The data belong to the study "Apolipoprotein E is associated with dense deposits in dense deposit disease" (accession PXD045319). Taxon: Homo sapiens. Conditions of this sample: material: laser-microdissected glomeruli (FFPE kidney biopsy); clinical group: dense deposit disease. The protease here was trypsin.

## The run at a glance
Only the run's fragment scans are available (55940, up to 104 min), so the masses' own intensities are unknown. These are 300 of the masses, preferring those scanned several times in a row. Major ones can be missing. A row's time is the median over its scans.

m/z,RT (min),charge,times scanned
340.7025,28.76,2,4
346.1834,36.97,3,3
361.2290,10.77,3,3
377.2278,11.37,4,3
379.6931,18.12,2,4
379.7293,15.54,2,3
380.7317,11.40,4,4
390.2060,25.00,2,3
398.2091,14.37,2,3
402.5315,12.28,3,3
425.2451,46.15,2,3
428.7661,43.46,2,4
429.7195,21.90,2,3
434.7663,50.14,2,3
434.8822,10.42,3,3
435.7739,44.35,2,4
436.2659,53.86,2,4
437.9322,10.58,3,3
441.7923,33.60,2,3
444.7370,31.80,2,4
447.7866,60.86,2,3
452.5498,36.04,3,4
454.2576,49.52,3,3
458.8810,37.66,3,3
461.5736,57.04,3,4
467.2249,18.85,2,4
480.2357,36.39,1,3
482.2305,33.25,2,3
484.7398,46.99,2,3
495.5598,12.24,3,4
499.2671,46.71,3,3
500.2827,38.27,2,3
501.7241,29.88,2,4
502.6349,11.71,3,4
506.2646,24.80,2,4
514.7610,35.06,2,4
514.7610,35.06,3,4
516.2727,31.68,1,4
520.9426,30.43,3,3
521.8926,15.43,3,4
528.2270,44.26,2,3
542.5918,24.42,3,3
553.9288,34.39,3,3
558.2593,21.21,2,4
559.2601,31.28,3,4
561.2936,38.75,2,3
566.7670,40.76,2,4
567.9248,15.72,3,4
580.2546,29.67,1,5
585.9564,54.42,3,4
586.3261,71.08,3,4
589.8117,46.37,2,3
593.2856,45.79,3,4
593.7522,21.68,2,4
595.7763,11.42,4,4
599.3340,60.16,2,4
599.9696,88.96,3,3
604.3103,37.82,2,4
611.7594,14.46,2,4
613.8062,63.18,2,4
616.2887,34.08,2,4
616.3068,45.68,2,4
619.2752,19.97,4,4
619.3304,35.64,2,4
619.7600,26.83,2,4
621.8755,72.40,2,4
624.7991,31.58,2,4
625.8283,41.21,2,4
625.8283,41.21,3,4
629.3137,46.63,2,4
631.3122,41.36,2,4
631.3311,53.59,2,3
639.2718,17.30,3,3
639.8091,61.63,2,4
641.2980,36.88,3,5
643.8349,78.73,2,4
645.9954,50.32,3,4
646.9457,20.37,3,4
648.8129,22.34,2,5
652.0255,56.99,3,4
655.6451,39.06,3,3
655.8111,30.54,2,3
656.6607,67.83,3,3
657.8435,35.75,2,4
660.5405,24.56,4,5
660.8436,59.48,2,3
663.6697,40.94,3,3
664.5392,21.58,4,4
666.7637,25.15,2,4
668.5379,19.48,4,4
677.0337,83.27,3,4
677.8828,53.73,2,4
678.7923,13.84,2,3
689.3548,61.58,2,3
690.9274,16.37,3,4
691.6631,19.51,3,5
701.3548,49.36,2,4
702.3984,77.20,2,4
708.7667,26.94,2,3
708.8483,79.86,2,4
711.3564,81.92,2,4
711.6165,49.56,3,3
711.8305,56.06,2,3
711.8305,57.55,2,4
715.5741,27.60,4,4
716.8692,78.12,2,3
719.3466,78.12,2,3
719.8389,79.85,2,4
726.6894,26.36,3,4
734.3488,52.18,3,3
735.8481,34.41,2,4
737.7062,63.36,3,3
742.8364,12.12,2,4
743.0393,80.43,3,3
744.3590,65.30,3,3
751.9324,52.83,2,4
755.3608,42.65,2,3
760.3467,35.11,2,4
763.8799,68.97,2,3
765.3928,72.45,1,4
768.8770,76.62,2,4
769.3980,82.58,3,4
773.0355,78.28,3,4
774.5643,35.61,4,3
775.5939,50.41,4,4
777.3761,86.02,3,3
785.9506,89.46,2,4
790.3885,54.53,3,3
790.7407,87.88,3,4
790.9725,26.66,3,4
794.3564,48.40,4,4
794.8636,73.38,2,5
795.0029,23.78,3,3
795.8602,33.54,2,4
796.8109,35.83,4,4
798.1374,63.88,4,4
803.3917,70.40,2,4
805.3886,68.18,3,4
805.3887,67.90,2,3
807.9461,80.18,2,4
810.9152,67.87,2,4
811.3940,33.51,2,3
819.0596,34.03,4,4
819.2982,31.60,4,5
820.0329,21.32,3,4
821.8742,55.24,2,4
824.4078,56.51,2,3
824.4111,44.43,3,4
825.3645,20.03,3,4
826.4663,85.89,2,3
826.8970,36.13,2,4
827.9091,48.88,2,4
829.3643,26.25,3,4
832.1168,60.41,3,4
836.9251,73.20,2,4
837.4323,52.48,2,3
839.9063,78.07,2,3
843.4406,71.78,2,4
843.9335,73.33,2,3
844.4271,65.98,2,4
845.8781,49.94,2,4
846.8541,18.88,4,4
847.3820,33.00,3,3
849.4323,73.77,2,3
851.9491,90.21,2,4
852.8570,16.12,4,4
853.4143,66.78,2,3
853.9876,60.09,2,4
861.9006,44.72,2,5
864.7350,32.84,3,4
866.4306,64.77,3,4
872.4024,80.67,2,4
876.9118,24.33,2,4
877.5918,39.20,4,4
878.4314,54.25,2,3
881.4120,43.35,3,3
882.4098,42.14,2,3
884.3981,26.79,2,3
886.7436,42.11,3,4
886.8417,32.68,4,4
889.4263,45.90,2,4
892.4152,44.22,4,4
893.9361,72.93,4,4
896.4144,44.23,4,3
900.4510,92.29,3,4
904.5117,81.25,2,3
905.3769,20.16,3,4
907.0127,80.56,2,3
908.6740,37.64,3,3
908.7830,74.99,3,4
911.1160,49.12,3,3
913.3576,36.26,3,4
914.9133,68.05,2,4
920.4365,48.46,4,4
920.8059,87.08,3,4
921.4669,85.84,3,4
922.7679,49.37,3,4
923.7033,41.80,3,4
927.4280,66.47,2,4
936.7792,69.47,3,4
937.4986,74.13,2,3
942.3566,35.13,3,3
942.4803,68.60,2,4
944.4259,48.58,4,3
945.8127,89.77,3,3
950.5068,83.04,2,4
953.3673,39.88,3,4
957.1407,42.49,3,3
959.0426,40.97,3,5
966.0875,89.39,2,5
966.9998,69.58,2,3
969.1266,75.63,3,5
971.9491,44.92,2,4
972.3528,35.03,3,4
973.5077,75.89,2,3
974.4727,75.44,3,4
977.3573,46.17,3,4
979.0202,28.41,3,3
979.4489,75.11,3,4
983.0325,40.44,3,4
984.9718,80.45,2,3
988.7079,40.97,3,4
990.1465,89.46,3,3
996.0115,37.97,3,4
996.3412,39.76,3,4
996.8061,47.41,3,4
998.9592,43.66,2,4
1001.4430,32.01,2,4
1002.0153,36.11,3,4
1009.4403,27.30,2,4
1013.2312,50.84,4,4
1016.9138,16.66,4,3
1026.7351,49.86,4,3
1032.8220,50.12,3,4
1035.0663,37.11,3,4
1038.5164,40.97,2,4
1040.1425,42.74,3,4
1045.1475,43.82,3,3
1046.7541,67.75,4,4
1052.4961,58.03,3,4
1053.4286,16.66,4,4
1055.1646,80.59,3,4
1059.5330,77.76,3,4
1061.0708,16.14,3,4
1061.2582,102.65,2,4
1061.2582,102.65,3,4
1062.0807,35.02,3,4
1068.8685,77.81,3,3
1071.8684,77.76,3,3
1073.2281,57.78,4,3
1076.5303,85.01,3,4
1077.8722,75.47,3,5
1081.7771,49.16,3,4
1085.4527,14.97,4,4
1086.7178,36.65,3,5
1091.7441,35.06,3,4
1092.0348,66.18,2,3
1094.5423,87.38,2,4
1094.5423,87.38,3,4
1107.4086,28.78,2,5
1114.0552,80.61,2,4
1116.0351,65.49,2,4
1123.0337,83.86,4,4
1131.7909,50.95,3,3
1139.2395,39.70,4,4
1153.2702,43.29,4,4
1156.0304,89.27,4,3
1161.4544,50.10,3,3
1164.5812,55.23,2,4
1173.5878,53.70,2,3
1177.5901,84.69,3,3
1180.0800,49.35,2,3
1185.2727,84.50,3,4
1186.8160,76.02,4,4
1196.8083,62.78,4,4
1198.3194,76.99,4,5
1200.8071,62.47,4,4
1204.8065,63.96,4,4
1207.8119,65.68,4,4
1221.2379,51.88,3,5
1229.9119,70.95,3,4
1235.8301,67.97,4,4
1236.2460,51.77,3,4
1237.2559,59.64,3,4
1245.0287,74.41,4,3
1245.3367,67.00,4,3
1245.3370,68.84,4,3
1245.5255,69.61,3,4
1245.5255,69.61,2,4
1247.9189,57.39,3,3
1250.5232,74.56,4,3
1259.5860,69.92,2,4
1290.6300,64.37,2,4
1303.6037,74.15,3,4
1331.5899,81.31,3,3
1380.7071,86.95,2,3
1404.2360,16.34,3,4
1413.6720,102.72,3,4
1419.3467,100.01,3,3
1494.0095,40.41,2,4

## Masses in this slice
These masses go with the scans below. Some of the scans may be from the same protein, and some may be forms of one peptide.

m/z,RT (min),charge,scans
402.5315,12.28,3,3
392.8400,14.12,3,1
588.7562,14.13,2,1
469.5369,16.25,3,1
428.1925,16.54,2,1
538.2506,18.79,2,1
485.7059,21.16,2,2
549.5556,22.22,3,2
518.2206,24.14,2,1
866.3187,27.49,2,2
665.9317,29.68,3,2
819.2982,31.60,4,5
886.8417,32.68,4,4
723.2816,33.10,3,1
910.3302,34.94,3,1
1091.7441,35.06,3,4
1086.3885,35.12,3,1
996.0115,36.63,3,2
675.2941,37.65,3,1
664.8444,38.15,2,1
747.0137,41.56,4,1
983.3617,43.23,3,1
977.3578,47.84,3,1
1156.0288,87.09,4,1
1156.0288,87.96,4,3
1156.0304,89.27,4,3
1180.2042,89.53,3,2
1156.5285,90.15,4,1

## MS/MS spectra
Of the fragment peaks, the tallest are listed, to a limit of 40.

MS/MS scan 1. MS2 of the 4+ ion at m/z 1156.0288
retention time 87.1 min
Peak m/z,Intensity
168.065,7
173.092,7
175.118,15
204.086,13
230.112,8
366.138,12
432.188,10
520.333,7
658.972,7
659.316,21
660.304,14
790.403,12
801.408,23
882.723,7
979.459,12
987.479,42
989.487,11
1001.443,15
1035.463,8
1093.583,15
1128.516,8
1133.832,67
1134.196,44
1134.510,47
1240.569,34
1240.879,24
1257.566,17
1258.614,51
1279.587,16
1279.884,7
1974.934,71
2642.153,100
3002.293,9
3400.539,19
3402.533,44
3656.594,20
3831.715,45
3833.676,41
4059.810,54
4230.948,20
Top candidate: TAGYGINILGM[Oxidation]DPLSTPFDNEFYN[Deamidated]GLC[Carbamidomethyl]NRDRDGNTLTYYR (35%); TAGYGINILGM[Oxidation]DPLSTPFDN[Deamidated]EFYNGLC[Carbamidomethyl]NRDRDGNTLTYYR (10%); TAGYGINILGM[Oxidation]DPLSTPFDNEFYNGLC[Carbamidomethyl]N[Deamidated]RDRDGNTLTYYR (5%)
The fragments leave the site open.
Fragment ions for the leading candidate: b2 (173.092); y1 (175.118); b3 (230.112); b5-18 (432.188); b7-18 (659.316); b7-17 (660.304); b8 (790.403); y8 (987.479); y28^3 (1133.832); y10 (1258.614); y21 (2642.153); y32 (3831.715)

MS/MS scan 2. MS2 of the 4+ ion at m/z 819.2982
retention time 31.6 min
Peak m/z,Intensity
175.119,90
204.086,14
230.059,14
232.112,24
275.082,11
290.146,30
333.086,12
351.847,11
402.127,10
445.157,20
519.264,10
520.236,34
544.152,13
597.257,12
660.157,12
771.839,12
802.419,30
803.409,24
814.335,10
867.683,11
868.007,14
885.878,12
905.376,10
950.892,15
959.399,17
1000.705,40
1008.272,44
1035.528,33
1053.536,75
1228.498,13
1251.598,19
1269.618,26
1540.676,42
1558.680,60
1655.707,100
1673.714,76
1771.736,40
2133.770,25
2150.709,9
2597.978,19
Top candidate: C[Carbamidomethyl]NGDNDC[Carbamidomethyl]GDFSDEDDC[Carbamidomethyl]ESEPRPPC[Carbamidomethyl]RDR (90%)
Fragment ions: y1 (175.119); b2 (275.082); y2 (290.146); int DC[Carbamidomethyl]G (333.086); y8^3 (351.847); int GDND (402.127); y12^3 (520.236); b5-17 (544.152); y14-18^2 (885.878); y15-17^2 (950.892); y15^2 (959.399); y25^3 (1000.705); b9 (1008.272); y8-18 (1035.528); y8 (1053.536); y10-18 (1251.598); y10 (1269.618); y12-18 (1540.676); y12 (1558.680); y13-18 (1655.707); y13 (1673.714); y14-17 (1771.736)

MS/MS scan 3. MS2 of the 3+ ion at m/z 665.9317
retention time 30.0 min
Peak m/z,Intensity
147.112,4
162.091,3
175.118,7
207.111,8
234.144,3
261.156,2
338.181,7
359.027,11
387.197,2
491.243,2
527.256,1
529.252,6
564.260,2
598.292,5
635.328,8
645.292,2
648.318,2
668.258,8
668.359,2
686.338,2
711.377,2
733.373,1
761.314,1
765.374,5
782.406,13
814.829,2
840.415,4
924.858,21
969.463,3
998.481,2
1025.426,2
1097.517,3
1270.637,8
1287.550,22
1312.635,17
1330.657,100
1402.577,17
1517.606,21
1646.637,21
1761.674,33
Top candidate: FSDEDDC[Carbamidomethyl]ESEPRPPC[Carbamidomethyl]R (99%)
Fragment ions: y1 (175.118); a2 (207.111); y4 (529.252); y9^2 (564.260); y6-17 (765.374); y6 (782.406); y13-18^2 (814.829); y15^2 (924.858); y8 (998.481); y10 (1287.550); y11 (1402.577); y12 (1517.606); y13 (1646.637); y14 (1761.674)

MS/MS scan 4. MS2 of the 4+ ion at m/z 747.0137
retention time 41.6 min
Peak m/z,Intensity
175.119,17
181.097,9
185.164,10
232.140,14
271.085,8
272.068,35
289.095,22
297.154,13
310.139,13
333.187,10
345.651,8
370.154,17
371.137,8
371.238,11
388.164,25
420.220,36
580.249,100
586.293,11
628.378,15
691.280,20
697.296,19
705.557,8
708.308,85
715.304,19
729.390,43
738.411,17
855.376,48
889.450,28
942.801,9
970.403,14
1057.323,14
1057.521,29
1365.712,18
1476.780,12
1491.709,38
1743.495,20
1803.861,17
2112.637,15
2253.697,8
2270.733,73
Top candidate: QC[Carbamidomethyl]VPTEPC[Carbamidomethyl]EDAEDDC[Carbamidomethyl]GNDFQC[Carbamidomethyl]STGR, carrying a calcium ion in place of two protons (+37.947 Da) at an undetermined site (90%)
Fragment ions: y1 (175.119); y2 (232.140); b2-18 (271.085); b2-17 (272.068); b2 (289.095); y3 (333.187); y6-18^2 (345.651); b3-18 (370.154); b3-17 (371.137); b3 (388.164); y4 (420.220); y5 (580.249); y6-17 (691.280); b6-18 (697.296); y6 (708.308); b6 (715.304); y7 (855.376); y16^2 (942.801); y8 (970.403); b18-18 (2112.637); y19-17 (2253.697); y19 (2270.733)

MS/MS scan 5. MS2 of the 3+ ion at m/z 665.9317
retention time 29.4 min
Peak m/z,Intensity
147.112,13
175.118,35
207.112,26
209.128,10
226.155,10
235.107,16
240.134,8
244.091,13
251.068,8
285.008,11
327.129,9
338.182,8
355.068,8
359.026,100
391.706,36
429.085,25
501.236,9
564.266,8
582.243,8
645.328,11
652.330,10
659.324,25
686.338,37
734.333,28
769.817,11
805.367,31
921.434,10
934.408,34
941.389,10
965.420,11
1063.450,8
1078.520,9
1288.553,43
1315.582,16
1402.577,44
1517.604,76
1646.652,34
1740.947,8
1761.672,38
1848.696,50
The same precursor as scan 3. Shared peaks include scan 3's y1, y9^2, y11, y12, y13 and y14.
Top candidate: FSDEDDC[Carbamidomethyl]ESEPRPPC[Carbamidomethyl]R (99%)
Fragment ions: y1 (175.118); a2 (207.112); b2 (235.107); y6^2 (391.706); y9^2 (564.266); y11 (1402.577); y12 (1517.604); y13 (1646.652); y14 (1761.672); y15 (1848.696)

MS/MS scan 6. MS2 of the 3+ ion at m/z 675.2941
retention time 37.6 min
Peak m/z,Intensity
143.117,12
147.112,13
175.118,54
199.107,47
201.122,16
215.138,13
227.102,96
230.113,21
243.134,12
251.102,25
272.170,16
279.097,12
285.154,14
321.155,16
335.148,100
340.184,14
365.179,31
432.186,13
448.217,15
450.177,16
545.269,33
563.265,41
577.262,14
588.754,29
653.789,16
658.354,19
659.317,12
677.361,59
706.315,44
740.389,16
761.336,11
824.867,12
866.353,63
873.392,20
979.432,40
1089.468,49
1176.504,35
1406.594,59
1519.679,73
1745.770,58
Top candidate: YDPELTESSGSASHIDC[Carbamidomethyl]R (99%)
Fragment ions: y1 (175.118); int PE-28 (199.107); int LT (215.138); int PE (227.102); int EL (243.134); a2 (251.102); b2 (279.097); y2 (335.148); int PEL (340.184); y3 (450.177); y4 (563.265); y11^2 (588.754); y15^2 (824.867); y16^2 (873.392); y10 (1089.468); y11 (1176.504); y13 (1406.594); y14 (1519.679); y16 (1745.770)

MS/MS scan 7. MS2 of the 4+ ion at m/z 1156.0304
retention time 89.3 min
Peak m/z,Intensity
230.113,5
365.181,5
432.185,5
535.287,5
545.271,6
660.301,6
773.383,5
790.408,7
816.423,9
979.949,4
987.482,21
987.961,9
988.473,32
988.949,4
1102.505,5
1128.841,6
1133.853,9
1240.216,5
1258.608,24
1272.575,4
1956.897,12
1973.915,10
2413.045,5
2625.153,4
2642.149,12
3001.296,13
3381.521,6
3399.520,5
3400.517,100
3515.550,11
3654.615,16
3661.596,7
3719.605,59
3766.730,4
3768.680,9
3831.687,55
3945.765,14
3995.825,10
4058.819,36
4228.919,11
Top candidate: TAGYGINILGM[Oxidation]DPLSTPFDNEFYN[Deamidated]GLC[Carbamidomethyl]NRDRDGNTLTYYR (50%); TAGYGINILGM[Oxidation]DPLSTPFDNEFYNGLC[Carbamidomethyl]N[Deamidated]RDRDGNTLTYYR (20%); TAGYGINILGM[Oxidation]DPLSTPFDN[Deamidated]EFYNGLC[Carbamidomethyl]NRDRDGNTLTYYR (10%)
The fragments leave the site open.
Fragment ions for the leading candidate: b3 (230.113); b5-18 (432.185); b6-18 (545.271); b7-17 (660.301); b8-17 (773.383); b8 (790.408); y6 (816.423); y8 (987.482); y9 (1102.505); y28^3 (1133.853); y31^3 (1240.216); y10 (1258.608); y16-17 (1956.897); y16 (1973.915); y21-17 (2625.153); y21 (2642.149); y24 (3001.296); y28-18 (3381.521); y28 (3399.520); y31-64 (3654.615); y30 (3661.596); y32 (3831.687); y34 (4058.819); y36 (4228.919)

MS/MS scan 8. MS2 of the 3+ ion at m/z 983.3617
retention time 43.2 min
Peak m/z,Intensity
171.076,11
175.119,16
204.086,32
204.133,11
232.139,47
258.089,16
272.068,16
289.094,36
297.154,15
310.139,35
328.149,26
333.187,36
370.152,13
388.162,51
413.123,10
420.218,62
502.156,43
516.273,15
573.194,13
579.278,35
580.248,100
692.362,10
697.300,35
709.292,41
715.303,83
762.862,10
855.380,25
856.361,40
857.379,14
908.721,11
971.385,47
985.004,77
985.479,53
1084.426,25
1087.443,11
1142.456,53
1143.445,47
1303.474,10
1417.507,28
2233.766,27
Against scan 4, this peptide measures about 36.96 Da lighter. Recurring here: that scan's b2, b3, b6, y1, y2, y3, y4 and y5. Moved by the same mass: scan 4's y19 to 2233.766.
Top candidate: QC[Carbamidomethyl]VPTEPC[Carbamidomethyl]EDAEDDC[Carbamidomethyl]GNDFQ[Deamidated]C[Carbamidomethyl]STGR (99%)
Fragment ions: y1 (175.119); y2 (232.139); int PC[Carbamidomethyl] (258.089); b2-17 (272.068); b2 (289.094); int PTE-18 (310.139); int PTE (328.149); y3 (333.187); b3-18 (370.152); b3 (388.162); y4 (420.218); int PC[Carbamidomethyl]ED (502.156); int PC[Carbamidomethyl]EDA (573.194); y5 (580.248); b6-18 (697.300); y6 (709.292); b6 (715.303); y7 (856.361); y8 (971.385); y10 (1142.456); y12 (1417.507); y19 (2233.766)

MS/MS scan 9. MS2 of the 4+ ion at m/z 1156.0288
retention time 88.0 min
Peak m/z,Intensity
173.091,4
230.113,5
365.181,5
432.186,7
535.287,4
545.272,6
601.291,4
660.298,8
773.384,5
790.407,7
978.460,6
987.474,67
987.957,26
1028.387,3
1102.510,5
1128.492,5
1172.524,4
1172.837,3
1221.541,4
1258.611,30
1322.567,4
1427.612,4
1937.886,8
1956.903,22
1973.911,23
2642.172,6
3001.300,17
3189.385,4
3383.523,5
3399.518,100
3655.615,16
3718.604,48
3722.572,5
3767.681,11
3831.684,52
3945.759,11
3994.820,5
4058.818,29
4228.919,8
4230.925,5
Top candidate: TAGYGINILGM[Oxidation]DPLSTPFDNEFYNGLC[Carbamidomethyl]N[Deamidated]RDRDGNTLTYYR (30%); TAGYGINILGM[Oxidation]DPLSTPFDNEFYN[Deamidated]GLC[Carbamidomethyl]NRDRDGNTLTYYR (20%); TAGYGINILGM[Oxidation]DPLSTPFDNEFYNGLC[Carbamidomethyl]NRDR[Deamidated]DGNTLTYYR (10%); TAGYGINILGMDP[Oxidation]LSTPFDNEFYN[Deamidated]GLC[Carbamidomethyl]NRDRDGNTLTYYR (10%)
The fragments leave the site open.
Fragment ions for the leading candidate: b2 (173.091); b3 (230.113); b5-18 (432.186); b6-18 (545.272); b7-17 (660.298); b8-17 (773.384); b8 (790.407); y16^2 (987.957); y9 (1102.510); y10 (1258.611); y16-18 (1956.903); y21 (2642.172); y24 (3001.300); y26 (3189.385); y28 (3399.518); y31 (3718.604); y32-64 (3767.681); y32 (3831.684); y34-64 (3994.820); y34 (4058.818); y36 (4228.919)

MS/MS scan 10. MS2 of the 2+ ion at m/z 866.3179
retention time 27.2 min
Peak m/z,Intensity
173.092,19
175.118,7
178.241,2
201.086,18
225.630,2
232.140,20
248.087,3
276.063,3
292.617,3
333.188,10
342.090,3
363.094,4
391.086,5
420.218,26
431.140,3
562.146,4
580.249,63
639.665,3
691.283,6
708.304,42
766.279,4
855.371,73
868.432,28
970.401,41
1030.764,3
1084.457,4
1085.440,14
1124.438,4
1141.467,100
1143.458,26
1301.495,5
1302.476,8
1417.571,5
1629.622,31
Relative to scan 8, this peptide measures about 1216.44 Da lighter. Shared peaks include scan 8's y1, y2, y3, y4 and y5.
Top candidate: AEDDC[Carbamidomethyl]GNDFQC[Carbamidomethyl]STGR (99%)
Fragment ions: a2 (173.092); y1 (175.118); b2 (201.086); y2 (232.140); int DC[Carbamidomethyl] (276.063); y3 (333.188); y4 (420.218); b4 (431.140); y5 (580.249); y6-17 (691.283); y6 (708.304); y13^2 (766.279); y7 (855.371); y8 (970.401); y10-17 (1124.438); y10 (1141.467); y11 (1301.495)

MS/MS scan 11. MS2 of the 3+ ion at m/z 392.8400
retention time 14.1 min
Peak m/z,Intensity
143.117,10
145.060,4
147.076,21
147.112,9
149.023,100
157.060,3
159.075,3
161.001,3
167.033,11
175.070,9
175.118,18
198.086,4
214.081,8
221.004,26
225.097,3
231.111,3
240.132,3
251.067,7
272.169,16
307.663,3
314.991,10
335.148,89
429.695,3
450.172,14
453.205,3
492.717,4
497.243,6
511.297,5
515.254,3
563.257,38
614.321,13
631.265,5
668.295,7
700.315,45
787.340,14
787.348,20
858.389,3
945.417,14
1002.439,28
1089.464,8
Relative to scan 6, this peptide measures about 847.36 Da lighter. The peaks in common include that scan's y1, y2, y3, y4 and y10.
Top candidate: SSGSASHIDC[Carbamidomethyl]R (99%)
Fragment ions: int SG (145.060); a2 (147.076); b2-18 (157.060); int SA (159.075); b2 (175.070); y1 (175.118); b3-18 (214.081); int SH (225.097); y2 (335.148); y7^2 (429.695); y3 (450.172); int SHID (453.205); y9-18^2 (492.717); y4 (563.257); y5 (700.315); y6 (787.348); y7 (858.389); y8 (945.417); y9 (1002.439); y10 (1089.464)

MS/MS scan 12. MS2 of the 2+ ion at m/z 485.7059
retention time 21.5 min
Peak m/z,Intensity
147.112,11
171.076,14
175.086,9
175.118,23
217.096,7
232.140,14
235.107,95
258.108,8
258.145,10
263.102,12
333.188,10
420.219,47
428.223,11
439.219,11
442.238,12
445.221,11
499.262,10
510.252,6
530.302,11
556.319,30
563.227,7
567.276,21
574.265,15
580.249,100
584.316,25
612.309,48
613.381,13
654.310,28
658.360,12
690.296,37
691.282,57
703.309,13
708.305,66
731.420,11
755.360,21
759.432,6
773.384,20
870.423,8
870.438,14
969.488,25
Compared with scan 10, the neutral mass is about 761.22 Da lighter. Recurring here: scan 10's y1, y2, y3, y4, y5 and y6.
Top candidate: DFQC[Carbamidomethyl]STGR (99%)
Fragment ions: y1 (175.118); y2 (232.140); a2 (235.107); b2 (263.102); y3 (333.188); y4 (420.219); y5-17 (563.227); y5 (580.249); y6-18 (690.296); y6-17 (691.282); y6 (708.305)

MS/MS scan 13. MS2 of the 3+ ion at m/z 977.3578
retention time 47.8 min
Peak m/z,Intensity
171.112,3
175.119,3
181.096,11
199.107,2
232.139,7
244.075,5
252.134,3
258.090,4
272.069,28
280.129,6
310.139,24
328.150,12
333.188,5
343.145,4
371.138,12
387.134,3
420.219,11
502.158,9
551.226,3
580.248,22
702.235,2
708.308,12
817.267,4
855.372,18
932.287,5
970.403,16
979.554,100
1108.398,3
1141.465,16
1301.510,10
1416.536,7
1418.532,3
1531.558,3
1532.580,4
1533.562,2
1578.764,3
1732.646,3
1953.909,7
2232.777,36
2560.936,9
Compared with scan 8, this peptide measures about 18.01 Da lighter. The peaks in common include that scan's y1, y2, y3, y4 and y5.
Top candidate: [Gln->pyro-Glu]-QC[Carbamidomethyl]VPTEPC[Carbamidomethyl]EDAEDDC[Carbamidomethyl]GNDFQC[Carbamidomethyl]STGR (99%)
Fragment ions: int PT-28 (171.112); y1 (175.119); int PT-18 (181.096); int PT (199.107); y2 (232.139); a2 (244.075); int PC[Carbamidomethyl] (258.090); b2 (272.069); int PTE-18 (310.139); int PTE (328.150); y3 (333.188); a3 (343.145); b3 (371.138); int EPC[Carbamidomethyl] (387.134); y4 (420.219); int PC[Carbamidomethyl]ED (502.158); b5-18 (551.226); y5 (580.248); int PC[Carbamidomethyl]EDAE (702.235); y6 (708.308); y7 (855.372); y8 (970.403); y10 (1141.465); y11 (1301.510); y12 (1416.536); y13 (1531.558); y19 (2232.777)

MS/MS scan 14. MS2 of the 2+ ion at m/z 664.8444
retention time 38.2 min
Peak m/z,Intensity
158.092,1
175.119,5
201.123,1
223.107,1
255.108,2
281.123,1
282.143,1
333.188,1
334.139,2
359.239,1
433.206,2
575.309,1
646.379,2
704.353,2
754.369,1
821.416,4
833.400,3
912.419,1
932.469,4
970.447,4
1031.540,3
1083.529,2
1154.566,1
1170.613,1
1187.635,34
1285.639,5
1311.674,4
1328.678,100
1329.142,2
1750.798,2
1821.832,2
Top candidate: [Delta:H(2)C(2)]-DRVVEESELAR (80%)
Fragment ions: y1-17 (158.092); y1 (175.119); b2-17 (281.123); y3 (359.239); y5 (575.309); y6 (704.353); b6 (754.369); y7 (833.400); y8 (932.469); b8 (970.447); y9 (1031.540); b9 (1083.529); b10 (1154.566); y10-17 (1170.613); y10 (1187.635); prec (1328.678)

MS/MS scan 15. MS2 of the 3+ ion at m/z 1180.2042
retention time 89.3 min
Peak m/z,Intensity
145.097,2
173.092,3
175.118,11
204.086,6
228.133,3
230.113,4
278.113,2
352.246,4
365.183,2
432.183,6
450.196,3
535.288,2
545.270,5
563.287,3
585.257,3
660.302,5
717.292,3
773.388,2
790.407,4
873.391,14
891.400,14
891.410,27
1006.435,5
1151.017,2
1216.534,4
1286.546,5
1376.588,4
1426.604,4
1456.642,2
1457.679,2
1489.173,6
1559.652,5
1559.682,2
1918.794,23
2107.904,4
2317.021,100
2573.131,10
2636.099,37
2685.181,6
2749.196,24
Top candidate: TAGYGINILGM[Oxidation]DPLSTPFDNEFYN[Deamidated]GLC[Carbamidomethyl]NRDR via the M+1 peak (35%); TAGYGINILGM[Oxidation]DPLSTPFDNEFYNGLC[Carbamidomethyl]N[Deamidated]RDR via the M+1 peak (15%); TAGYGINILGM[Oxidation]DPLSTPFDN[Deamidated]EFYNGLC[Carbamidomethyl]NRDR via the M+1 peak (10%)
Fragment ions for the leading candidate: a2 (145.097); b2 (173.092); y1 (175.118); b3 (230.113); b5-18 (432.183); b5 (450.196); b6-18 (545.270); b7-17 (660.302); b8-17 (773.388); b8 (790.407); y7-17 (873.391); y11-18 (1426.604)

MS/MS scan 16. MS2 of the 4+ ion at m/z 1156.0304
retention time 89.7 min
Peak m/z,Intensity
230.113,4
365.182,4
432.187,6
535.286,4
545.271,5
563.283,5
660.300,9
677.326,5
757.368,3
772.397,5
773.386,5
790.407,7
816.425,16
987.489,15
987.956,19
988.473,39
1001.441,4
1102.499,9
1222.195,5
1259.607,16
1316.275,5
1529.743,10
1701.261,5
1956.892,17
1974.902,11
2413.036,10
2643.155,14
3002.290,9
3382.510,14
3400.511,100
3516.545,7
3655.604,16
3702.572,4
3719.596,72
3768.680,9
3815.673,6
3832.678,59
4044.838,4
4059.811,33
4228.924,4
Top candidate: TAGYGINILGM[Oxidation]DPLSTPFDNEFYNGLC[Carbamidomethyl]N[Deamidated]RDRDGNTLTYYR (35%)
Fragment ions: b3 (230.113); b5-18 (432.187); a6 (535.286); b6-18 (545.271); b6 (563.283); b7-17 (660.300); b7 (677.326); b8-18 (772.397); b8-17 (773.386); b8 (790.407); y6 (816.425); y8 (987.489); y16^2 (987.956); y12 (1529.743); y16-18 (1956.892); y16 (1974.902); y28-17 (3382.510); y36 (4228.924)

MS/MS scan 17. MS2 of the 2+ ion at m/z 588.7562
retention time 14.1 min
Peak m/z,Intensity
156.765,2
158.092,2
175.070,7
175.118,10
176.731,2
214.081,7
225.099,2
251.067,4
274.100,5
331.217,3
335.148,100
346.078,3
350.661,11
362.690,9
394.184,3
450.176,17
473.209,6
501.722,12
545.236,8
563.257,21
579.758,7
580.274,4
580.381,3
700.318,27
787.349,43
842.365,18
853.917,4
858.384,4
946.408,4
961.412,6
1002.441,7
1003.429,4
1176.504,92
Same neutral mass as scan 11, in a different charge state and at about the same time. The peaks in common include scan 11's y1, y2, y3, y4, y5, y6, y7 and y9.
Top candidate: SSGSASHIDC[Carbamidomethyl]R (99%)
Fragment ions: y1-17 (158.092); b2 (175.070); y1 (175.118); b3-18 (214.081); y2 (335.148); y5^2 (350.661); y6^2 (394.184); y3 (450.176); y8^2 (473.209); y9^2 (501.722); y10^2 (545.236); y4 (563.257); prec-18^2 (579.758); y5 (700.318); y6 (787.349); b9 (842.365); y7 (858.384); y9 (1002.441); prec (1176.504)

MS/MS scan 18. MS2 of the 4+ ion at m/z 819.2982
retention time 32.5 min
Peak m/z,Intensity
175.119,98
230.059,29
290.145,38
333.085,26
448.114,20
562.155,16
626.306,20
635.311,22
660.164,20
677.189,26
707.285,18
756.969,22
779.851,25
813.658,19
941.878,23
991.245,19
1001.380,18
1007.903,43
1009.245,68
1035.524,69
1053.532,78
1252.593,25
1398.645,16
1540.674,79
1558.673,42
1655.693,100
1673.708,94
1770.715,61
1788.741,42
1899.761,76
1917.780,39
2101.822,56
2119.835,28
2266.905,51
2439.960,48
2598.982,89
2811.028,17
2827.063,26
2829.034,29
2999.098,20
Same precursor as scan 2. The peaks in common include that scan's y1, y2, y8, y12 and y13.
Top candidate: C[Carbamidomethyl]NGDNDC[Carbamidomethyl]GDFSDEDDC[Carbamidomethyl]ESEPRPPC[Carbamidomethyl]RDR (99%)
Fragment ions: y1 (175.119); y2 (290.145); int DC[Carbamidomethyl]G (333.085); int DC[Carbamidomethyl]GD (448.114); y10-18^2 (626.306); y10^2 (635.311); y17^3 (707.285); y12^2 (779.851); y20^3 (813.658); b9-17 (991.245); y16-18^2 (1007.903); y8-18 (1035.524); y8 (1053.532); y10-17 (1252.593); y11 (1398.645); y12-18 (1540.674); y12 (1558.673); y13-18 (1655.693); y13 (1673.708); y14-18 (1770.715); y14 (1788.741); y15-18 (1899.761); y15 (1917.780); y17-18 (2101.822); y17 (2119.835); y18 (2266.905); y21 (2598.982); y23-17 (2811.028)

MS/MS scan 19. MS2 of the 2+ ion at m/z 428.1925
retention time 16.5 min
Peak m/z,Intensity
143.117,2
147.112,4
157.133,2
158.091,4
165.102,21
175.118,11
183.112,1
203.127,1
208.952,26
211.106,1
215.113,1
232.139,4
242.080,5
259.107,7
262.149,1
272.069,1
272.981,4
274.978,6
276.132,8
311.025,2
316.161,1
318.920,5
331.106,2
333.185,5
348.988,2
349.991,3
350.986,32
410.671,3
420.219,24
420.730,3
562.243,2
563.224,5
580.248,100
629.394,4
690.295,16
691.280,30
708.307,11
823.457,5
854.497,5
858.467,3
Against scan 12, the neutral mass is about 115.03 Da lighter. Shared peaks include scan 12's y1, y2, y3, y4, y5 and y6.
Top candidate: FQC[Carbamidomethyl]STGR (99%)
Fragment ions: y1-17 (158.091); y1 (175.118); y2-17 (215.113); y2 (232.139); b2-17 (259.107); b2 (276.132); y3-17 (316.161); y3 (333.185); y4 (420.219); y5-18 (562.243); y5-17 (563.224); y5 (580.248); y6-18 (690.295); y6-17 (691.280); y6 (708.307)

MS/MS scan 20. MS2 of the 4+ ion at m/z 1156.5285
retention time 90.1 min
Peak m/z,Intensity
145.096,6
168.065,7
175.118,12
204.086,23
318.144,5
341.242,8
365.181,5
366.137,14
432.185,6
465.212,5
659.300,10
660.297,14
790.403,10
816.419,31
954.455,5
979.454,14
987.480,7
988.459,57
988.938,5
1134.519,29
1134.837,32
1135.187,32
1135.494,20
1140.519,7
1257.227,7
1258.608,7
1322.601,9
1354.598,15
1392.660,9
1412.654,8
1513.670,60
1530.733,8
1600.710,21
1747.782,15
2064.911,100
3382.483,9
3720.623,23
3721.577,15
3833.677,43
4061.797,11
Top candidate: TAGYGINILGM[Oxidation]DPLSTPFDNEFYN[Deamidated]GLC[Carbamidomethyl]NRDRDGNTLTYYR via the M+2 peak (40%); TAGYGINILGM[Oxidation]DPLSTPFDNEFYNGLC[Carbamidomethyl]N[Deamidated]RDRDGNTLTYYR via the M+2 peak (10%); TAGYGINILGM[Oxidation]DPLSTPFDN[Deamidated]EFYNGLC[Carbamidomethyl]NRDRDGNTLTYYR via the M+2 peak (10%)
Fragment ions for the leading candidate: a2 (145.096); y1 (175.118); b5-18 (432.185); b7-17 (660.297); b8 (790.403); y6 (816.419); y8 (987.480); y10 (1258.608); y28-17 (3382.483)

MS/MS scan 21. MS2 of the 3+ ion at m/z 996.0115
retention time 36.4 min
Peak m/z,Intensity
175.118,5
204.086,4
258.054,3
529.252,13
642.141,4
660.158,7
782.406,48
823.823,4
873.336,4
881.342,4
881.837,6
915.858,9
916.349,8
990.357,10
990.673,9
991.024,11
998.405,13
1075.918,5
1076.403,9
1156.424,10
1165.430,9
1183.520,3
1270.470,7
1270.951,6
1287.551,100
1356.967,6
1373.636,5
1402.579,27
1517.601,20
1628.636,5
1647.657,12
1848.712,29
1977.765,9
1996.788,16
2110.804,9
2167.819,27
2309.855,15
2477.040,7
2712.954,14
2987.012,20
Relative to scan 3, the neutral mass is about 990.24 Da heavier. Shared peaks include that scan's y1, y4, y6, y10, y11 and y12.
Top candidate: C[Pyro-carbamidomethyl]NGDNDC[Carbamidomethyl]GDFSDEDDC[Carbamidomethyl]ESEPRPPC[Carbamidomethyl]R (70%)
Fragment ions: y1 (175.118); b2 (258.054); y4 (529.252); b6-17 (642.141); y6 (782.406); y13^2 (823.823); y14^2 (881.342); y14^2 13C (881.837); y15-18^2 (915.858); y15-17^2 (916.349); y10 (1287.551); y11 (1402.579); y12 (1517.601); y13-18 (1628.636); y15 (1848.712); y16-18 (1977.765); y17 (2110.804); y18 (2167.819); y19-18 (2309.855)

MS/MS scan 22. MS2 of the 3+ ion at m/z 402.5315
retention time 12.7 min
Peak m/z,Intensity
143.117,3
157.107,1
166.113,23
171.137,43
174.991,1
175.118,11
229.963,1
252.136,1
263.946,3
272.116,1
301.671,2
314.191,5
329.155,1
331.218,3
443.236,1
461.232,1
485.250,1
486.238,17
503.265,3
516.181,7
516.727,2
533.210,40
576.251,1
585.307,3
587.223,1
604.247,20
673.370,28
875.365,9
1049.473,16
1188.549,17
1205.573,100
Top candidate: RC[Carbamidomethyl]TDAVGDRR (99%)
Fragment ions: y1-18 (157.107); y2^2 (166.113); y1 (175.118); y4^2 (252.136); y5^2 (301.671); y2-17 (314.191); int GDR (329.155); y2 (331.218); y4-18 (485.250); y4-17 (486.238); y4 (503.265); b4-17 (516.181); y9-17^2 (516.727); b4 (533.210); a5 (576.251); y5-17 (585.307); b5-17 (587.223); b5 (604.247); y6 (673.370); b8 (875.365); y9 (1049.473); prec (1205.573)

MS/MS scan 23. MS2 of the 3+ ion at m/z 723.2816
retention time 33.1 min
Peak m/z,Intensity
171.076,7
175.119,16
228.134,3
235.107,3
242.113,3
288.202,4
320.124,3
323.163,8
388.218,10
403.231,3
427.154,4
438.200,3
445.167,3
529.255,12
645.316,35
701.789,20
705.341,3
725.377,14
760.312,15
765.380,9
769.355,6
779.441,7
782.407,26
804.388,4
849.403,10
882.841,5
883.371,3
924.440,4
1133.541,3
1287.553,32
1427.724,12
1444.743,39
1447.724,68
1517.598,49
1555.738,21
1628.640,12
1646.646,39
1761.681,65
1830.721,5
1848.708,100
Relative to scan 3, the neutral mass is about 172.05 Da heavier. The peaks in common include scan 3's y1, y4, y6, y10, y12, y13 and y14.
Top candidate: GDFSDEDDC[Carbamidomethyl]ESEPRPPC[Carbamidomethyl]R (99%)
Fragment ions: y1 (175.119); int FS (235.107); b3 (320.124); y4 (529.255); y11^2 (701.789); y6-17 (765.380); y6 (782.407); y10 (1287.553); y12 (1517.598); y13-18 (1628.640); y13 (1646.646); y14 (1761.681); y15 (1848.708)

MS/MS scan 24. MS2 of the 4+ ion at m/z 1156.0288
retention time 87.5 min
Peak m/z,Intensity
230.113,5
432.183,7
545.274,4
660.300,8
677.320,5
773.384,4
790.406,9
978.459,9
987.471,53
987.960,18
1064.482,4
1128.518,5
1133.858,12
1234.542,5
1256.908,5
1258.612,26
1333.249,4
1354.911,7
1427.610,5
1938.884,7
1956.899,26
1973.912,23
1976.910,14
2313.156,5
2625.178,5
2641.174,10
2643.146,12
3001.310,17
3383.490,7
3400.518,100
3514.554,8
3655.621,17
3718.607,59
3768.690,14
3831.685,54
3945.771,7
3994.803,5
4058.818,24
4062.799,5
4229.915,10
Top candidate: TAGYGINILGM[Oxidation]DPLSTPFDNEFYNGLC[Carbamidomethyl]N[Deamidated]RDRDGNTLTYYR (25%); TAGYGINILGM[Oxidation]DPLSTPFDNEFYN[Deamidated]GLC[Carbamidomethyl]NRDRDGNTLTYYR (20%); TAGYGINILGMDP[Oxidation]LSTPFDNEFYN[Deamidated]GLC[Carbamidomethyl]NRDRDGNTLTYYR (10%)
The fragments leave the site open.
Fragment ions for the leading candidate: b3 (230.113); b5-18 (432.183); b6-18 (545.274); b7-17 (660.300); b7 (677.320); b8-17 (773.384); b8 (790.406); y16^2 (987.960); y10 (1258.612); y16-18 (1956.899); y24 (3001.310); y29 (3514.554); y31 (3718.607); y32 (3831.685); y34-64 (3994.803); y34 (4058.818)

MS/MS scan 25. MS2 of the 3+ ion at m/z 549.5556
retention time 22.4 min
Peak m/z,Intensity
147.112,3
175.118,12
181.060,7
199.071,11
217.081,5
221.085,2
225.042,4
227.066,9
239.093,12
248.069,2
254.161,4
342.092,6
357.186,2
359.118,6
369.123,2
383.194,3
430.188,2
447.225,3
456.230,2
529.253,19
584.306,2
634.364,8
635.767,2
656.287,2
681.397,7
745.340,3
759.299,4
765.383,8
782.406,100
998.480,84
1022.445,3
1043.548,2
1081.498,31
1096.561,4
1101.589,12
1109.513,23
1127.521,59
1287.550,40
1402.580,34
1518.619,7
Compared with scan 3, this peptide measures about 349.13 Da lighter. Recurring here: that scan's y1, y4, y6, y8, y10 and y11.
Top candidate: EDDC[Carbamidomethyl]ESEPRPPC[Carbamidomethyl]R (99%)
Fragment ions: y1 (175.118); a2 (217.081); b2-18 (227.066); int PR (254.161); b3-18 (342.092); y6-17^2 (383.194); y7-18^2 (447.225); y7^2 (456.230); y4 (529.253); y10-17^2 (635.767); y12^2 (759.299); y6-17 (765.383); y6 (782.406); y8 (998.480); y9-18 (1109.513); y9 (1127.521); y10 (1287.550); y11 (1402.580)

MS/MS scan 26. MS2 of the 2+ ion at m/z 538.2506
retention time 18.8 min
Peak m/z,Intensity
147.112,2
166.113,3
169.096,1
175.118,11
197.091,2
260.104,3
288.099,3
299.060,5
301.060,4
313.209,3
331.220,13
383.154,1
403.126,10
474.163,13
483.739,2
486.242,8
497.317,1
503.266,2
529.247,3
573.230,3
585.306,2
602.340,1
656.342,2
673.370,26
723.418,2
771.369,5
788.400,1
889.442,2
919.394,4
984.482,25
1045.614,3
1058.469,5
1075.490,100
Against scan 22, this peptide measures about 130.09 Da lighter. The peaks in common include scan 22's y1, y2, y4 and y6. Shifted by that mass: scan 22's b4 to 403.126 (b3 here), b5 to 474.163 (b4 here).
Top candidate: [Delta:H(2)C(2)]-C[Carbamidomethyl]TDAVGDRR (90%)
Fragment ions: y1 (175.118); a2 (260.104); b2 (288.099); y2-18 (313.209); y2 (331.220); b3 (403.126); b4 (474.163); y4-17 (486.242); y4 (503.266); prec-18^2 (529.247); b5 (573.230); y5-17 (585.306); y5 (602.340); y6-17 (656.342); y6 (673.370); y7-17 (771.369); y7 (788.400); y8 (889.442); prec (1075.490)

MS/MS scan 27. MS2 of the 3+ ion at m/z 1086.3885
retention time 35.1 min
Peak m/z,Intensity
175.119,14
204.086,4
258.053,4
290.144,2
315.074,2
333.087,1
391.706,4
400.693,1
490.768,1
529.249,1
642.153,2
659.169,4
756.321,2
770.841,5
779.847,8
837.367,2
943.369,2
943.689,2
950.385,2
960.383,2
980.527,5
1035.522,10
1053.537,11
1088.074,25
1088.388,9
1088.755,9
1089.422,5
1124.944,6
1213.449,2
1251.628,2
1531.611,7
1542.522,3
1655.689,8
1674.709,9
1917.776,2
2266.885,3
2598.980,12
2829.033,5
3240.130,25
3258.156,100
Top candidate: C[Carbamidomethyl]N[Ammonia-loss]GDNDC[Carbamidomethyl]GDFSDEDDC[Carbamidomethyl]ESEPRPPC[Carbamidomethyl]RDR (30%); C[Carbamidomethyl]NGDN[Ammonia-loss]DC[Carbamidomethyl]GDFSDEDDC[Carbamidomethyl]ESEPRPPC[Carbamidomethyl]RDR (5%)
The fragments leave the site open.
Fragment ions for the leading candidate: y1 (175.119); b2 (258.053); y2 (290.144); b3 (315.074); int DC[Carbamidomethyl]G (333.087); y6^2 (400.693); b6 (659.169); y12-18^2 (770.841); y12^2 (779.847); y13^2 (837.367); y15-18^2 (950.385); y8-18 (1035.522); y8 (1053.537); y18-18^2 (1124.944); y13-18 (1655.689); y15 (1917.776); y18 (2266.885); y21 (2598.980)

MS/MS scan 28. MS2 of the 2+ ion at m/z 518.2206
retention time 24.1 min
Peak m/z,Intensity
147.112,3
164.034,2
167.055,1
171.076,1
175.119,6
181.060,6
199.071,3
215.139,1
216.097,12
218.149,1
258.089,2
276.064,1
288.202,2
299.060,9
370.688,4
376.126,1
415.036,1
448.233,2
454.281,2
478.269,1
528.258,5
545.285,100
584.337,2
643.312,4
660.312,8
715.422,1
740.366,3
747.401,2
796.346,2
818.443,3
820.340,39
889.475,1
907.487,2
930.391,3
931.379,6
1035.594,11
Top candidate: SQC[Carbamidomethyl]DPC[Carbamidomethyl]LR (99%)
Fragment ions: y1 (175.119); b2-17 (199.071); b2 (216.097); int PC[Carbamidomethyl] (258.089); int C[Carbamidomethyl]D (276.064); y2 (288.202); b3 (376.126); y3 (448.233); y4-17 (528.258); y4 (545.285); y5 (660.312); y6 (820.340); y7-18 (930.391); y7-17 (931.379)

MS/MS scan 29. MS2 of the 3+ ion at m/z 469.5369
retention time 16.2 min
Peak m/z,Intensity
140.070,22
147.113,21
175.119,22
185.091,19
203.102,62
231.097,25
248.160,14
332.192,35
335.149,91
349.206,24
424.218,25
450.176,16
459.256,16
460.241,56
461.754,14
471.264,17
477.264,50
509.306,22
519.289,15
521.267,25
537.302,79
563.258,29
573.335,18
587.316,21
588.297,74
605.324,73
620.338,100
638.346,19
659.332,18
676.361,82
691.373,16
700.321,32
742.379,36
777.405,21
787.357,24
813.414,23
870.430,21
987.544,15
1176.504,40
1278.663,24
Relative to scan 11, this peptide measures about 230.09 Da heavier. Shared peaks include that scan's y1, y2, y3, y4, y5 and y6.
Top candidate: TESSGSASHIDC[Carbamidomethyl]R (99%)
Fragment ions: y1 (175.119); a2 (203.102); b2 (231.097); y2 (335.149); y3 (450.176); y4 (563.258); y5 (700.321); y6 (787.357); y11 (1176.504)

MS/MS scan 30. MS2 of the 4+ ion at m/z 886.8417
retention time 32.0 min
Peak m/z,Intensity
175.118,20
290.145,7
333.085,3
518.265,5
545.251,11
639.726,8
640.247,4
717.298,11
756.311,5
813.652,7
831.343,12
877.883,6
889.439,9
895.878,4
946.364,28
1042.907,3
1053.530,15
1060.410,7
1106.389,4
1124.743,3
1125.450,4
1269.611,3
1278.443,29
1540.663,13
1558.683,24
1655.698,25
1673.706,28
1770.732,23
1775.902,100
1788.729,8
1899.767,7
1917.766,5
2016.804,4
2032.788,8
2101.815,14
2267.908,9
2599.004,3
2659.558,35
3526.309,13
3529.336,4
Against scan 2, this peptide measures about 270.17 Da heavier. The peaks in common include scan 2's y1, y2, y8, y10, y12 and y13. Moved by the same mass: scan 2's b2 to 545.251 (b4 here), b9 to 1278.443 (b11 here).
Top candidate: LRC[Carbamidomethyl]N[Deamidated]GDNDC[Carbamidomethyl]GDFSDEDDC[Carbamidomethyl]ESEPRPPC[Carbamidomethyl]RDR (98%)
Fragment ions: y1 (175.118); y2 (290.145); int C[Carbamidomethyl]N[Deamidated]G (333.085); y8-18^2 (518.265); b4 (545.251); b11^2 (639.726); b6 (717.298); y18^3 (756.311); y20^3 (813.652); b7 (831.343); b8 (946.364); y8 (1053.530); y17^2 (1060.410); b9 (1106.389); y18-17^2 (1125.450); y10 (1269.611); b11 (1278.443); y12-18 (1540.663); y12 (1558.683); y13-18 (1655.698); y13 (1673.706); y14-18 (1770.732); y14 (1788.729); y15-18 (1899.767); y15 (1917.766); y16 (2032.788); y17-18 (2101.815); y21 (2599.004)

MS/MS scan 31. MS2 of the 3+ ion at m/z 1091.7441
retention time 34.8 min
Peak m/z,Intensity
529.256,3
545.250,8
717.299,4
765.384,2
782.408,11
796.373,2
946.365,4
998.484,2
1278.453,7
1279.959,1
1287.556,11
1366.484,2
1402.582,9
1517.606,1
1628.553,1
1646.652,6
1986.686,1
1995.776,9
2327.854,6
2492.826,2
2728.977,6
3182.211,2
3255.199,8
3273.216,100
Relative to scan 30, this peptide measures about 271.13 Da lighter. The peaks in common include scan 30's b4, b6, b8 and b11. Shifted by that mass: scan 30's y8 to 782.408 (y6 here), y10 to 998.484 (y8 here), y12 to 1287.556 (y10 here), y13 to 1402.582 (y11 here), y14 to 1517.606 (y12 here).
Top candidate: LRC[Carbamidomethyl]N[Deamidated]GDNDC[Carbamidomethyl]GDFSDEDDC[Carbamidomethyl]ESEPRPPC[Carbamidomethyl]R (90%)
Fragment ions: y4 (529.256); b4 (545.250); b6 (717.299); y6-17 (765.384); y6 (782.408); b8 (946.365); y8 (998.484); b11 (1278.453); y10 (1287.556); y11 (1402.582); y12 (1517.606); y13 (1646.652); b17 (1986.686); y16 (1995.776); y19 (2327.854); y23 (2728.977); prec (3273.216)

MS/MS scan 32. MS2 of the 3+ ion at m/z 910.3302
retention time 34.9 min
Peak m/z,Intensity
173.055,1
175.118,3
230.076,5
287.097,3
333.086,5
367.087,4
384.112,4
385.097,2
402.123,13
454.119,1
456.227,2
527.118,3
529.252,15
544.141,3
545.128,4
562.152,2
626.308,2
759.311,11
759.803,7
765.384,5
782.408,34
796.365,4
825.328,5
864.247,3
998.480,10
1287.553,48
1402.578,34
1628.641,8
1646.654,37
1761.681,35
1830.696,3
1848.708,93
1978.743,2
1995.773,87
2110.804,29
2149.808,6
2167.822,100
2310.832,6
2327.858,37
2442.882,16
Compared with scan 23, this peptide measures about 561.15 Da heavier. Shared peaks include scan 23's y1, y4, y6, y10, y13, y14 and y15.
Top candidate: GDNDC[Carbamidomethyl]GDFSDEDDC[Carbamidomethyl]ESEPRPPC[Carbamidomethyl]R (99%)
Fragment ions: b2 (173.055); y1 (175.118); int DN (230.076); b3 (287.097); int DC[Carbamidomethyl]G (333.086); b4-18 (384.112); b4-17 (385.097); b4 (402.123); y7^2 (456.227); y4 (529.252); b5-18 (544.141); b5-17 (545.128); b5 (562.152); y12^2 (759.311); y6-17 (765.384); y6 (782.408); b8-17 (864.247); y8 (998.480); y10 (1287.553); y11 (1402.578); y13-18 (1628.641); y13 (1646.654); y14 (1761.681); y15-18 (1830.696); y15 (1848.708); y16-17 (1978.743); y16 (1995.773); y17 (2110.804); y18-18 (2149.808); y18 (2167.822); y19-17 (2310.832); y19 (2327.858); y20 (2442.882)

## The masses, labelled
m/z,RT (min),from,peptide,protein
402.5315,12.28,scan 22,RC[Carbamidomethyl]TDAVGDRR,C9
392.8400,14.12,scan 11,SSGSASHIDC[Carbamidomethyl]R,C9
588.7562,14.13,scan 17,SSGSASHIDC[Carbamidomethyl]R,C9
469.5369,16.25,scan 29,TESSGSASHIDC[Carbamidomethyl]R,C9
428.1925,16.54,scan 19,FQC[Carbamidomethyl]STGR,C9
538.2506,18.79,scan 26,[Delta:H(2)C(2)]-C[Carbamidomethyl]TDAVGDRR,C9
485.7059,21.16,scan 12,DFQC[Carbamidomethyl]STGR,C9
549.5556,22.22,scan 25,EDDC[Carbamidomethyl]ESEPRPPC[Carbamidomethyl]R,C9
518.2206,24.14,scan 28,SQC[Carbamidomethyl]DPC[Carbamidomethyl]LR,C9
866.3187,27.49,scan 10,AEDDC[Carbamidomethyl]GNDFQC[Carbamidomethyl]STGR,C9
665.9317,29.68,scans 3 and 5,FSDEDDC[Carbamidomethyl]ESEPRPPC[Carbamidomethyl]R,C9
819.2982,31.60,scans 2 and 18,C[Carbamidomethyl]NGDNDC[Carbamidomethyl]GDFSDEDDC[Carbamidomethyl]ESEPRPPC[Carbamidomethyl]RDR,C9
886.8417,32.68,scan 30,LRC[Carbamidomethyl]N[Deamidated]GDNDC[Carbamidomethyl]GDFSDEDDC[Carbamidomethyl]ESEPRPPC[Carbamidomethyl]RDR,C9
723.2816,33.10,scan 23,GDFSDEDDC[Carbamidomethyl]ESEPRPPC[Carbamidomethyl]R,C9
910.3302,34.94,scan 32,GDNDC[Carbamidomethyl]GDFSDEDDC[Carbamidomethyl]ESEPRPPC[Carbamidomethyl]R,C9
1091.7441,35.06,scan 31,LRC[Carbamidomethyl]N[Deamidated]GDNDC[Carbamidomethyl]GDFSDEDDC[Carbamidomethyl]ESEPRPPC[Carbamidomethyl]R,C9
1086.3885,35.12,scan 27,C[Carbamidomethyl]N[Ammonia-loss]GDNDC[Carbamidomethyl]GDFSDEDDC[Carbamidomethyl]ESEPRPPC[Carbamidomethyl]RDR (only a guess),"C9, if the peptide is right"
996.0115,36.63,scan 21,C[Pyro-carbamidomethyl]NGDNDC[Carbamidomethyl]GDFSDEDDC[Carbamidomethyl]ESEPRPPC[Carbamidomethyl]R (uncertain),"C9, if the peptide is right"
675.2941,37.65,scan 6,YDPELTESSGSASHIDC[Carbamidomethyl]R,C9
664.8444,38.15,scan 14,[Delta:H(2)C(2)]-DRVVEESELAR (uncertain),"C9, if the peptide is right"
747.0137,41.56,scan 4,"QC[Carbamidomethyl]VPTEPC[Carbamidomethyl]EDAEDDC[Carbamidomethyl]GNDFQC[Carbamidomethyl]STGR plus a calcium ion in place of two protons (+37.947 Da), site not determined",C9
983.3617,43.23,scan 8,QC[Carbamidomethyl]VPTEPC[Carbamidomethyl]EDAEDDC[Carbamidomethyl]GNDFQ[Deamidated]C[Carbamidomethyl]STGR,C9
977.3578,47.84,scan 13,[Gln->pyro-Glu]-QC[Carbamidomethyl]VPTEPC[Carbamidomethyl]EDAEDDC[Carbamidomethyl]GNDFQC[Carbamidomethyl]STGR,C9
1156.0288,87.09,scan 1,TAGYGINILGM[Oxidation]DPLSTPFDNEFYN[Deamidated]GLC[Carbamidomethyl]NRDRDGNTLTYYR (only a guess),"C9, if the peptide is right"
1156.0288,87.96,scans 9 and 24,TAGYGINILGM[Oxidation]DPLSTPFDNEFYNGLC[Carbamidomethyl]N[Deamidated]RDRDGNTLTYYR (only a guess),"C9, if the peptide is right"
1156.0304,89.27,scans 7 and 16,TAGYGINILGM[Oxidation]DPLSTPFDNEFYN[Deamidated]GLC[Carbamidomethyl]NRDRDGNTLTYYR (only a guess),"C9, if the peptide is right"
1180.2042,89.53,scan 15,TAGYGINILGM[Oxidation]DPLSTPFDNEFYN[Deamidated]GLC[Carbamidomethyl]NRDR via the M+1 peak (only a guess),"C9, if the peptide is right"
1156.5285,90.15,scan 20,TAGYGINILGM[Oxidation]DPLSTPFDNEFYN[Deamidated]GLC[Carbamidomethyl]NRDRDGNTLTYYR via the M+2 peak (only a guess),"C9, if the peptide is right"

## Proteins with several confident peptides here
- Scans 2, 3, 4, 5, 6, 8, 10, 11, 12, 13, 17, 18, 19, 22, 23, 25, 26, 28, 29, 30, 31 and 32: 17 peptides of Complement component C9 (C9, P02748). These scans cover residues 27-44, 52-59, 77-111 and 117-145 of its 559 residues. Scans 1, 7, 9, 14, 15, 16, 20, 21, 24 and 27 may belong here too.